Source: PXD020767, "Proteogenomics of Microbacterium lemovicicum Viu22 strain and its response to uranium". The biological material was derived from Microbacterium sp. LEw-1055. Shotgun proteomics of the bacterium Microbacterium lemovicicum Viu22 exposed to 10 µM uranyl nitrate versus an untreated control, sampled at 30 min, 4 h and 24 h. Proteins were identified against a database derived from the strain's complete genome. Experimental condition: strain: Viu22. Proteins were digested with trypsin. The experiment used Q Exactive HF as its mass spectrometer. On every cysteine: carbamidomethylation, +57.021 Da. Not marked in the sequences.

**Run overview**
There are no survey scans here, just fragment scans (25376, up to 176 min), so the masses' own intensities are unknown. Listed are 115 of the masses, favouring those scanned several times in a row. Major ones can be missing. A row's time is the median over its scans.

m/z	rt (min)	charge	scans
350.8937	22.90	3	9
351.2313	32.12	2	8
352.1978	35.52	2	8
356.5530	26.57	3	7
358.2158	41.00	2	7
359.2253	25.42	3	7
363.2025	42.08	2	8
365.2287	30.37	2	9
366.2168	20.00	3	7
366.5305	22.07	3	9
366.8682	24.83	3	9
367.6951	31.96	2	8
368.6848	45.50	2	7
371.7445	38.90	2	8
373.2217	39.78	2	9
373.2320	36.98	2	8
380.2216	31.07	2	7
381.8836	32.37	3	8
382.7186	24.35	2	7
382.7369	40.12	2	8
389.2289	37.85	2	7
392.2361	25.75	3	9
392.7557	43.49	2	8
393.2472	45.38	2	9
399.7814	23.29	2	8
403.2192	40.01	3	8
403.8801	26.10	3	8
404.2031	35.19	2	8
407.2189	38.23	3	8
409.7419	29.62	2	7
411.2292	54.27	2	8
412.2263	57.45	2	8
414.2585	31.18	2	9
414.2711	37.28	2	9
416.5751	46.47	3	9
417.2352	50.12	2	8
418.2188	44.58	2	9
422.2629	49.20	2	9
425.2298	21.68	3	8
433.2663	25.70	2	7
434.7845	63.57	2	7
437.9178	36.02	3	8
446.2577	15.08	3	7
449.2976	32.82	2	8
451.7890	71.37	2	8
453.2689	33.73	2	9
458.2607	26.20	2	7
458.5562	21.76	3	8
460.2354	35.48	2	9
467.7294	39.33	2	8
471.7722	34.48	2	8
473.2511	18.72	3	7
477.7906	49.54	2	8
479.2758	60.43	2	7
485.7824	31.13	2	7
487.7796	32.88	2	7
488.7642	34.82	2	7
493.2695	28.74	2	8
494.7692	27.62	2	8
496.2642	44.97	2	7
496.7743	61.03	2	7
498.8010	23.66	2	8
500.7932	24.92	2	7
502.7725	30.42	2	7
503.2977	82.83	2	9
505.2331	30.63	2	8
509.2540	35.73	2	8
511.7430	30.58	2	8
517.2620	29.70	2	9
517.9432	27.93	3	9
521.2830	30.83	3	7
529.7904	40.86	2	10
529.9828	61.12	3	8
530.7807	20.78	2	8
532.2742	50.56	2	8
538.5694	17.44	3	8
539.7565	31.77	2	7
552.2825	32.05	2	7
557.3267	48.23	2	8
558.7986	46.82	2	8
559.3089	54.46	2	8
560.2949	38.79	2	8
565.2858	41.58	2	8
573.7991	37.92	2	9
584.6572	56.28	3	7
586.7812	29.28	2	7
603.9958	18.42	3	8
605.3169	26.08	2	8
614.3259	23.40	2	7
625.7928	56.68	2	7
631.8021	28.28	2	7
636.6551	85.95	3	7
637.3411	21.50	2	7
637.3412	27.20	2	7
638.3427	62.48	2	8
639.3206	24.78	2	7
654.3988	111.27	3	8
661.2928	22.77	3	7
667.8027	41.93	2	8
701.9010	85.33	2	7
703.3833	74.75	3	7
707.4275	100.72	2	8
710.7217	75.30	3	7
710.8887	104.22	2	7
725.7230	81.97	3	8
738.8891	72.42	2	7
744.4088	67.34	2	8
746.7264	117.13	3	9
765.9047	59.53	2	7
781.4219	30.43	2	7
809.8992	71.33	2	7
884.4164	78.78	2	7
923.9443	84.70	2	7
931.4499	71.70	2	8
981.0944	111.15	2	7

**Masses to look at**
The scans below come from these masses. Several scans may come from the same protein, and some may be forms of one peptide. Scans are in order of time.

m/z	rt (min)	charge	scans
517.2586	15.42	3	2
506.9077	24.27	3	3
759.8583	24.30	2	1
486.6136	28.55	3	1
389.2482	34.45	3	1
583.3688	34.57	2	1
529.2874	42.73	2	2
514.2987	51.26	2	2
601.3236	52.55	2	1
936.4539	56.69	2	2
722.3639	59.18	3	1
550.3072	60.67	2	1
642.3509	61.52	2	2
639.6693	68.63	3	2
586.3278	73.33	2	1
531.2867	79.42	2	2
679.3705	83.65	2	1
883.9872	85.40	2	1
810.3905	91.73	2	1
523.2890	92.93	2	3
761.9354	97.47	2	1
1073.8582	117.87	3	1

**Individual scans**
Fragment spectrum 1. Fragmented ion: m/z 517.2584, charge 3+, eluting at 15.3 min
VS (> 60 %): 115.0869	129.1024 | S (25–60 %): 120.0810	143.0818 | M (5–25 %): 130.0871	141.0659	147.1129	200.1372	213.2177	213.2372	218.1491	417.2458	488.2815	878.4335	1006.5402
Sequence: AADNTAKGGEFAAQAK
Posterior probability: 90%
Peak labels:
| m/z | ion |
|---|---|
| 115.0869 | a2 |
| 120.0810 | imm(F) |
| 129.1024 | y1-H2O |
| 130.0871 | y1-NH3 |
| 143.0818 | b2 |
| 147.1129 | y1 |
| 218.1491 | y2 |
| 417.2458 | y4 |
| 488.2815 | y5 |
| 878.4335 | y9 |
| 1006.5402 | y10 |

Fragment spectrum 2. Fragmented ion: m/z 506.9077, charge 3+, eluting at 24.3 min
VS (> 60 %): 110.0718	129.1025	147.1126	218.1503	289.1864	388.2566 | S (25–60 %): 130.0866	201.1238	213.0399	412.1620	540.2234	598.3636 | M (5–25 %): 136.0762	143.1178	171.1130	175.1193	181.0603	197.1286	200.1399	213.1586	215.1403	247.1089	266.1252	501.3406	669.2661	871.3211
Sequence: EYHQESDEIVAAK
Posterior probability: 90%
Peak labels:
| m/z | ion |
|---|---|
| 110.0718 | imm(H) |
| 129.1025 | y1-H2O |
| 130.0866 | y1-NH3 |
| 136.0762 | imm(Y) |
| 143.1178 | int. VA-CO |
| 147.1126 | y1 |
| 171.1130 | int. VA |
| 200.1399 | y2-H2O |
| 201.1238 | y2-NH3 |
| 213.1586 | int. IV |
| 218.1503 | y2 |
| 266.1252 | int. HQ |
| 289.1864 | y3 |
| 388.2566 | y4 |
| 412.1620 | b3-H2O |
| 501.3406 | y5 |
| 540.2234 | b4-H2O |
| 669.2661 | b5-H2O |
| 871.3211 | b7-H2O |

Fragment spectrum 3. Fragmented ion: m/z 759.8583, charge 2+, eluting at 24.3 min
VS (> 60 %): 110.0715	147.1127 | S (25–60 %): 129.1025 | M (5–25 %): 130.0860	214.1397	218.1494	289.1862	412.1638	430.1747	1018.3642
Same neutral mass as scan 2, in a different charge state and at about the same time. The peaks in common include that scan's y1, y2 and y3.
Sequence: EYHQESDEIVAAK
Posterior probability: 90%
Peak labels:
| m/z | ion |
|---|---|
| 110.0715 | imm(H) |
| 129.1025 | y1-H2O |
| 130.0860 | y1-NH3 |
| 147.1127 | y1 |
| 218.1494 | y2 |
| 289.1862 | y3 |
| 412.1638 | b3-H2O |
| 430.1747 | b3 |
| 1018.3642 | b8 |

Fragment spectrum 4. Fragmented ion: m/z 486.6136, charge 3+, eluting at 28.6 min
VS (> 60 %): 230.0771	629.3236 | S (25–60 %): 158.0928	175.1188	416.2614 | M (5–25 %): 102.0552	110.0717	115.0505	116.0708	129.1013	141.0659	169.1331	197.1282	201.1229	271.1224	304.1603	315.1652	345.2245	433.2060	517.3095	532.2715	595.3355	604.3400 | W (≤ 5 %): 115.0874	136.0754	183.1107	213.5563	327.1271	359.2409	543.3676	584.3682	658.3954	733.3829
Sequence: KMRPVIESTAGIR
Posterior probability: 99%
Peak labels:
| m/z | ion |
|---|---|
| 102.0552 | imm(E) |
| 158.0928 | y1-NH3 |
| 175.1188 | y1 |
| 345.2245 | y3 |
| 416.2614 | y4 |
| 517.3095 | y5 |
| 595.3355 | b5-NH3 |
| 604.3400 | y6 |
| 733.3829 | y7 |
Apparently also in the isolation window: GGDLPVEER (2+), giving b2 115.0505, b3 230.0771, y2 304.1603, y3 433.2060, y4 532.2715, y5 629.3236

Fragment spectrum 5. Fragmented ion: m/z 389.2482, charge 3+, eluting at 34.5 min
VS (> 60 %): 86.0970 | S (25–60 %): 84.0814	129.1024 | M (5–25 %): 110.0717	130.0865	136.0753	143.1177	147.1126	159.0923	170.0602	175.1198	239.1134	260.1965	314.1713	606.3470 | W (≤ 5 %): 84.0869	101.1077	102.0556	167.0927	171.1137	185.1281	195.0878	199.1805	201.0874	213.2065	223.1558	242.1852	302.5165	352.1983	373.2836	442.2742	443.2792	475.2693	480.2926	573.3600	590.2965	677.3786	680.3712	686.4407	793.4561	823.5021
Sequence: LKTHIAEILK
Posterior probability: 99%
Peak labels:
| m/z | ion |
|---|---|
| 84.0814 | imm(K-NH3) |
| 86.0970 | imm(L/I) |
| 101.1077 | imm(K) |
| 102.0556 | imm(E) |
| 110.0717 | imm(H) |
| 129.1024 | y1-H2O |
| 130.0865 | y1-NH3 |
| 147.1126 | y1 |
| 185.1281 | int. IA |
| 201.0874 | int. AE |
| 239.1134 | int. TH |
| 242.1852 | b2 |
| 260.1965 | y2 |
| 314.1713 | int. IAE |
| 352.1983 | int. THI |
| 373.2836 | y3 |
| 480.2926 | b4 |
| 573.3600 | y5 |
| 686.4407 | y6 |
| 793.4561 | b7 |
| 823.5021 | y7 |

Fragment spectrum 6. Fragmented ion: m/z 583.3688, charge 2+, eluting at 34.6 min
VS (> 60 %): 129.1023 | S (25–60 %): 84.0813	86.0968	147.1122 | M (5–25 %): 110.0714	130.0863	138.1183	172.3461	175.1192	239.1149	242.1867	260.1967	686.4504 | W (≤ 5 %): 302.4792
The same neutral mass as scan 5, at another charge and at about the same time. Recurring here: scan 5's b2, y1, y2 and y6.
Sequence: LKTHIAEILK
Posterior probability: 90%
Peak labels:
| m/z | ion |
|---|---|
| 84.0813 | imm(K-NH3) |
| 86.0968 | imm(L/I) |
| 110.0714 | imm(H) |
| 129.1023 | y1-H2O |
| 130.0863 | y1-NH3 |
| 147.1122 | y1 |
| 239.1149 | int. TH |
| 242.1867 | b2 |
| 260.1967 | y2 |
| 686.4504 | y6 |

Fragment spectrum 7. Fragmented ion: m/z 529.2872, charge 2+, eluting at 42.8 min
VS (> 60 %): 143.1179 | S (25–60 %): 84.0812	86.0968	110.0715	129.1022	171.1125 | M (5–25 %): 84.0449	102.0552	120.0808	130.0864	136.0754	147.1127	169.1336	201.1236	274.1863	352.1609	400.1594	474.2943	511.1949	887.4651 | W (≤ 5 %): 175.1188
Sequence: AVEFHDVLK
Posterior probability: 90%
Peak labels:
| m/z | ion |
|---|---|
| 84.0449 | imm(E-H2O) |
| 84.0812 | imm(K-NH3) |
| 86.0968 | imm(L/I) |
| 102.0552 | imm(E) |
| 110.0715 | imm(H) |
| 120.0808 | imm(F) |
| 129.1022 | y1-H2O |
| 130.0864 | y1-NH3 |
| 143.1179 | a2 |
| 147.1127 | y1 |
| 171.1125 | b2 |
| 352.1609 | int. HDV |
| 400.1594 | int. FHD |
| 474.2943 | y4 |
| 887.4651 | y7 |

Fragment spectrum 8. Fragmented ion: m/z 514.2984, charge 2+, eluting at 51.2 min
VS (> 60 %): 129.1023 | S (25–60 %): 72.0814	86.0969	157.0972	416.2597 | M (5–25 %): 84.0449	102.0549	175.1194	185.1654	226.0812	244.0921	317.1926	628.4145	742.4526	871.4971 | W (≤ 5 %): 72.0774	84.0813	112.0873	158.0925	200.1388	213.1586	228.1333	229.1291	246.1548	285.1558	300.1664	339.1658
Sequence: GVENLVVAAR
Posterior probability: 99%
Source protein: Amidohydrolase (DC432_12860, A0A2T7W7Q4, Microbacterium testaceum)
Peak labels:
| m/z | ion |
|---|---|
| 72.0814 | imm(V) |
| 84.0449 | imm(E-H2O) |
| 86.0969 | imm(L/I) |
| 102.0549 | imm(E) |
| 112.0873 | imm(R-NH3) |
| 129.1023 | a2 |
| 157.0972 | b2 |
| 158.0925 | y1-NH3 |
| 175.1194 | y1 |
| 185.1654 | int. LV-CO |
| 200.1388 | int. NL-CO |
| 213.1586 | int. LV |
| 226.0812 | int. EN-H2O |
| 228.1333 | int. NL |
| 229.1291 | y2-NH3 |
| 244.0921 | int. EN |
| 246.1548 | y2 |
| 300.1664 | y3-NH3 |
| 317.1926 | y3 |
| 416.2597 | y4 |
| 628.4145 | y6 |
| 742.4526 | y7 |
| 871.4971 | y8 |

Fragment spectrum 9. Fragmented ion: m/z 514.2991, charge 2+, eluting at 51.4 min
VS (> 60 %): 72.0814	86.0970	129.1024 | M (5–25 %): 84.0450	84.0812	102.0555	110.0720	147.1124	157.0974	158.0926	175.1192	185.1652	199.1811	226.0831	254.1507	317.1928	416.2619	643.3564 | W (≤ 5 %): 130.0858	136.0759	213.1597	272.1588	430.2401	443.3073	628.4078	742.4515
The same precursor as scan 8 and at about the same time. The peaks in common include that scan's b2, y1, y3, y4, y6 and y7.
Sequence: GVENLVVAAR
Posterior probability: 99%
Source protein: Amidohydrolase (DC432_12860, A0A2T7W7Q4, Microbacterium testaceum)
Peak labels:
| m/z | ion |
|---|---|
| 72.0814 | imm(V) |
| 84.0450 | imm(E-H2O) |
| 86.0970 | imm(L/I) |
| 102.0555 | imm(E) |
| 129.1024 | a2 |
| 157.0974 | b2 |
| 158.0926 | y1-NH3 |
| 175.1192 | y1 |
| 185.1652 | int. LV-CO |
| 213.1597 | int. LV |
| 317.1928 | y3 |
| 416.2619 | y4 |
| 628.4078 | y6 |
| 742.4515 | y7 |

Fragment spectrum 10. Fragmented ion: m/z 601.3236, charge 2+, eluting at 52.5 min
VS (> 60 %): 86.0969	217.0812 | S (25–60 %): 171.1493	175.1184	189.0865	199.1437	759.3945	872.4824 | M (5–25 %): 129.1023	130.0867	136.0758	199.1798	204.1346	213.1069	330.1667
Sequence: SELLEEQVVR
Posterior probability: 90%
Peak labels:
| m/z | ion |
|---|---|
| 86.0969 | imm(L/I) |
| 171.1493 | int. VV-CO |
| 175.1184 | y1 |
| 189.0865 | a2 |
| 199.1437 | int. VV |
| 217.0812 | b2 |
| 330.1667 | b3 |
| 759.3945 | y6 |
| 872.4824 | y7 |

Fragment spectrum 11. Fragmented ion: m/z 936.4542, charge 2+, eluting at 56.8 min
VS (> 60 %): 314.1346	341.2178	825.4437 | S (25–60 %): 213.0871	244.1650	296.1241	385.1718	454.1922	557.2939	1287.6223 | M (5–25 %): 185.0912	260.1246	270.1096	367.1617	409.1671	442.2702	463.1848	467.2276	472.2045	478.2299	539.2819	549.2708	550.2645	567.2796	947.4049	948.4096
Sequence: PDTASLPSYDPSAGATPPK
Posterior probability: 99%
Peak labels:
| m/z | ion |
|---|---|
| 185.0912 | a2 |
| 213.0871 | b2 |
| 244.1650 | y2 |
| 260.1246 | int. TAS |
| 296.1241 | b3-H2O |
| 314.1346 | b3 |
| 341.2178 | y3 |
| 367.1617 | b4-H2O |
| 385.1718 | b4 |
| 442.2702 | y4 |
| 454.1922 | b5-H2O |
| 463.1848 | int. PSYD |
| 472.2045 | b5 |
| 567.2796 | b6-H2O |
| 825.4437 | y9 |
| 1287.6223 | y13 |

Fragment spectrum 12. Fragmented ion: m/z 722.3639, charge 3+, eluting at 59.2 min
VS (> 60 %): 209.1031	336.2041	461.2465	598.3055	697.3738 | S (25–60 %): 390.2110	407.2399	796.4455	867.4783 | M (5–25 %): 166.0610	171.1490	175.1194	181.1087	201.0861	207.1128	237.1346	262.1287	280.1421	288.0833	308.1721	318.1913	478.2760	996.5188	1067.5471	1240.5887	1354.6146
Sequence: VVHAAYGLDGDAEAVVHAGTGR
Posterior probability: 99%
Peak labels:
| m/z | ion |
|---|---|
| 171.1490 | a2 |
| 175.1194 | y1 |
| 181.1087 | int. HA-CO |
| 201.0861 | int. AE |
| 209.1031 | int. HA |
| 237.1346 | int. VH |
| 280.1421 | int. HAA |
| 288.0833 | int. DGD |
| 308.1721 | int. VHA |
| 318.1913 | b3-H2O |
| 336.2041 | b3 |
| 390.2110 | y4 |
| 407.2399 | b4 |
| 461.2465 | y5 |
| 478.2760 | b5 |
| 598.3055 | y6 |
| 697.3738 | y7 |
| 796.4455 | y8 |
| 867.4783 | y9 |
| 996.5188 | y10 |
| 1067.5471 | y11 |
| 1354.6146 | y14 |

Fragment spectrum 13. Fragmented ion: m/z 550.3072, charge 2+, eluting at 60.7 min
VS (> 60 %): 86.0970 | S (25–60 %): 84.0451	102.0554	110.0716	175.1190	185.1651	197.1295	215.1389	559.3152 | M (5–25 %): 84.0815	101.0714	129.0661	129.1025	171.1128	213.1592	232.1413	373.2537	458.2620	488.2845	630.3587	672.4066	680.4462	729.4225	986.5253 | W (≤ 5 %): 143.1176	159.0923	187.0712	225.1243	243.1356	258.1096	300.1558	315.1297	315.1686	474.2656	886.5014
Sequence: LGEQLADVVR
Posterior probability: 99%
Peak labels:
| m/z | ion |
|---|---|
| 84.0451 | imm(E-H2O) |
| 86.0970 | imm(L/I) |
| 101.0714 | imm(Q) |
| 102.0554 | imm(E) |
| 143.1176 | a2 |
| 171.1128 | b2 |
| 175.1190 | y1 |
| 300.1558 | b3 |
| 315.1297 | int. GEQ |
| 373.2537 | y3 |
| 488.2845 | y4 |
| 559.3152 | y5 |
| 672.4066 | y6 |
| 986.5253 | y9 |

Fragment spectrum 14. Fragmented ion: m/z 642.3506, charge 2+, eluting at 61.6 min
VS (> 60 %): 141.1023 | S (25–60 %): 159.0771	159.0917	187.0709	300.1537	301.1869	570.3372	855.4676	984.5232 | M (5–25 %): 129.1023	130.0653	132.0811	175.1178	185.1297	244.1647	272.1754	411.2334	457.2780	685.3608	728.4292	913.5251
Sequence: DALANASALGVGPK
Posterior probability: 99%
Peak labels:
| m/z | ion |
|---|---|
| 129.1023 | y1-H2O |
| 159.0771 | a2 |
| 187.0709 | b2 |
| 244.1647 | y2 |
| 300.1537 | b3 |
| 301.1869 | y3 |
| 457.2780 | y5 |
| 728.4292 | y8 |

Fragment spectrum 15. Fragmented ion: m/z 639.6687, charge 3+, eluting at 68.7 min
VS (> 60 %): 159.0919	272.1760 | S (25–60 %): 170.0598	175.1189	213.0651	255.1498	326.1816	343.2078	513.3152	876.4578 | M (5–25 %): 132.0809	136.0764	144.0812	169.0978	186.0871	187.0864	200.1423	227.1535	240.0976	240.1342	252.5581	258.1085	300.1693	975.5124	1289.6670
Sequence: WIEQAGEKVSFEGLPAR
Posterior probability: 90%
Peak labels:
| m/z | ion |
|---|---|
| 159.0919 | imm(W) |
| 169.0978 | int. PA |
| 175.1189 | y1 |
| 240.0976 | int. EQ-H2O |
| 258.1085 | int. EQ |
| 272.1760 | a2 |
| 300.1693 | b2 |
| 326.1816 | y3-NH3 |
| 343.2078 | y3 |
| 513.3152 | y5 |
| 876.4578 | y8 |
| 975.5124 | y9 |
| 1289.6670 | y12 |

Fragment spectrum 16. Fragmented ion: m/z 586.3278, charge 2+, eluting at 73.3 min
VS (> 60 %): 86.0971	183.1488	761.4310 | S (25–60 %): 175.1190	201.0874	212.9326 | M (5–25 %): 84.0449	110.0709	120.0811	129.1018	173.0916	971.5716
Sequence: AEPIPFSAALR
Posterior probability: 90%
Peak labels:
| m/z | ion |
|---|---|
| 84.0449 | imm(E-H2O) |
| 86.0971 | imm(L/I) |
| 120.0811 | imm(F) |
| 173.0916 | a2 |
| 175.1190 | y1 |
| 201.0874 | b2 |
| 761.4310 | y7 |
| 971.5716 | y9 |

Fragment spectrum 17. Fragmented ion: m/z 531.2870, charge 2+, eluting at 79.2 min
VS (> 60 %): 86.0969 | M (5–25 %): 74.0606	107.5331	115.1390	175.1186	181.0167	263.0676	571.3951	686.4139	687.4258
Sequence: M[Oxidation]DIDLGLLR
Posterior probability: 99%
Peak labels:
| m/z | ion |
|---|---|
| 86.0969 | imm(L/I) |
| 175.1186 | y1 |
| 263.0676 | b2 |
| 571.3951 | y5 |
| 686.4139 | y6 |

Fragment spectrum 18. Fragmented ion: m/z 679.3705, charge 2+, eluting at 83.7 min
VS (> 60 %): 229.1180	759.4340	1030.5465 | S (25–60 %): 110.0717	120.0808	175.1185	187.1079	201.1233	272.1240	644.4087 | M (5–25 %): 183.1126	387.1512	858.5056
Sequence: LDVGDVDLVVASR
Posterior probability: 99%
Peak labels:
| m/z | ion |
|---|---|
| 175.1185 | y1 |
| 201.1233 | a2 |
| 229.1180 | b2 |
| 272.1240 | int. DVG |
| 387.1512 | int. DVGD |
| 644.4087 | y6 |
| 759.4340 | y7 |
| 858.5056 | y8 |
| 1030.5465 | y10 |

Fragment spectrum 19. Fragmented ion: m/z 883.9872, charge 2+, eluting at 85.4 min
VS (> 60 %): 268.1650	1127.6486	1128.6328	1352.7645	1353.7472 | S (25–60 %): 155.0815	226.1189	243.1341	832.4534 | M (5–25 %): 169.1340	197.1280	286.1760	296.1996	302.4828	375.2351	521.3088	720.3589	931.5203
Sequence: ATLEPGAPVVIAASDLSR
Posterior probability: 90%
Peak labels:
| m/z | ion |
|---|---|
| 155.0815 | b2-H2O |
| 169.1340 | int. PV-CO |
| 197.1280 | int. PV |
| 226.1189 | int. PGA |
| 243.1341 | int. LE |
| 268.1650 | b3-H2O |
| 286.1760 | b3 |
| 296.1996 | int. PVV |
| 375.2351 | y3 |
| 521.3088 | int. PGAPVV |
| 832.4534 | y8 |
| 931.5203 | y9 |
| 1127.6486 | y11 |
| 1352.7645 | y14 |

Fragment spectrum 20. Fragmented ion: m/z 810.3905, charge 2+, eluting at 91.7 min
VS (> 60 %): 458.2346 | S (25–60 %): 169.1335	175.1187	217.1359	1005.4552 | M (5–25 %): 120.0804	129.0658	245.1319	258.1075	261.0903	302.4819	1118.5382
Sequence: LMEQLGFLDDPADR
Posterior probability: 90%
Peak labels:
| m/z | ion |
|---|---|
| 120.0804 | imm(F) |
| 175.1187 | y1 |
| 217.1359 | a2 |
| 245.1319 | b2 |
| 258.1075 | int. EQ |
| 261.0903 | int. ME |
| 458.2346 | y4 |
| 1005.4552 | y9 |
| 1118.5382 | y10 |

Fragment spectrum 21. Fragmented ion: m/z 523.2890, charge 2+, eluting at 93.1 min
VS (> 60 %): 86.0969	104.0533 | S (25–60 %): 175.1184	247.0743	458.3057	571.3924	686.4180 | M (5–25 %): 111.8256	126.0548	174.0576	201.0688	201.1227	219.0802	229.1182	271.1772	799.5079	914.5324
Compared with scan 17, the neutral mass is about 16.00 Da lighter. The peaks in common include that scan's y1, y5 and y6. Moved by the same mass: that scan's b2 to 247.0743.
Sequence: MDIDLGLLR
Posterior probability: 99%
Peak labels:
| m/z | ion |
|---|---|
| 86.0969 | imm(L/I) |
| 104.0533 | imm(M) |
| 175.1184 | y1 |
| 201.1227 | int. DI-CO |
| 219.0802 | a2 |
| 229.1182 | int. DI |
| 247.0743 | b2 |
| 271.1772 | y2-NH3 |
| 458.3057 | y4 |
| 571.3924 | y5 |
| 686.4180 | y6 |
| 799.5079 | y7 |
| 914.5324 | y8 |

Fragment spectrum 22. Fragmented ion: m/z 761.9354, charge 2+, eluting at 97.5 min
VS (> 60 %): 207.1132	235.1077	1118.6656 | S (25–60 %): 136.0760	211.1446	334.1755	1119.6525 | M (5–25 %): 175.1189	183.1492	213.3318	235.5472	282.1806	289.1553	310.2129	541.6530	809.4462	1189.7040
Sequence: AYVAPLVYATLVSR
Posterior probability: 90%
Peak labels:
| m/z | ion |
|---|---|
| 136.0760 | imm(Y) |
| 175.1189 | y1 |
| 183.1492 | int. PL-CO |
| 207.1132 | a2 |
| 211.1446 | int. PL |
| 235.1077 | b2 |
| 282.1806 | int. APL |
| 310.2129 | int. PLV |
| 334.1755 | b3 |
| 809.4462 | y7 |
| 1118.6656 | y10 |
| 1189.7040 | y11 |

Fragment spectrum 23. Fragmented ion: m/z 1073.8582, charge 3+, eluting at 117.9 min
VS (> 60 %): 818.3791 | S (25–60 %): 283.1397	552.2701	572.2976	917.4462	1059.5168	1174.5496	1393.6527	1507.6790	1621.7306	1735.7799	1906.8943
Sequence: TVAQATSNAAAASVAGLDLDAFDAAVHEVYDR
Posterior probability: 90%
Peak labels:
| m/z | ion |
|---|---|
| 552.2701 | y4 |
| 572.2976 | b6 |
| 818.3791 | y6 |
| 917.4462 | y7 |
| 1059.5168 | y9 |
| 1174.5496 | y10 |
| 1507.6790 | y13 |
| 1735.7799 | y15 |

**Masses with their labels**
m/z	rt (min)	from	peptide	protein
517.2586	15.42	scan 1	AADNTAKGGEFAAQAK	-
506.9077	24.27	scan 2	EYHQESDEIVAAK	-
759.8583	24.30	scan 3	EYHQESDEIVAAK	-
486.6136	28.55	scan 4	KMRPVIESTAGIR	-
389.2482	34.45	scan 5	LKTHIAEILK	-
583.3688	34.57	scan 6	LKTHIAEILK	-
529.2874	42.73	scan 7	AVEFHDVLK	-
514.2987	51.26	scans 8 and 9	GVENLVVAAR	Amidohydrolase (A0A2T7W7Q4)
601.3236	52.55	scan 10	SELLEEQVVR	-
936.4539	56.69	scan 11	PDTASLPSYDPSAGATPPK	-
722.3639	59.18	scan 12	VVHAAYGLDGDAEAVVHAGTGR	-
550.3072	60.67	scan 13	LGEQLADVVR	-
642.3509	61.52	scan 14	DALANASALGVGPK	-
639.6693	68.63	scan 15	WIEQAGEKVSFEGLPAR	-
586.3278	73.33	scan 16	AEPIPFSAALR	-
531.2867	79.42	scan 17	M[Oxidation]DIDLGLLR	-
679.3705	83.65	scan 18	LDVGDVDLVVASR	-
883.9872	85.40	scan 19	ATLEPGAPVVIAASDLSR	-
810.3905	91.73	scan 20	LMEQLGFLDDPADR	-
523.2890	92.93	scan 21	MDIDLGLLR	-
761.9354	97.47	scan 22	AYVAPLVYATLVSR	-
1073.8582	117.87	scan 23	TVAQATSNAAAASVAGLDLDAFDAAVHEVYDR	-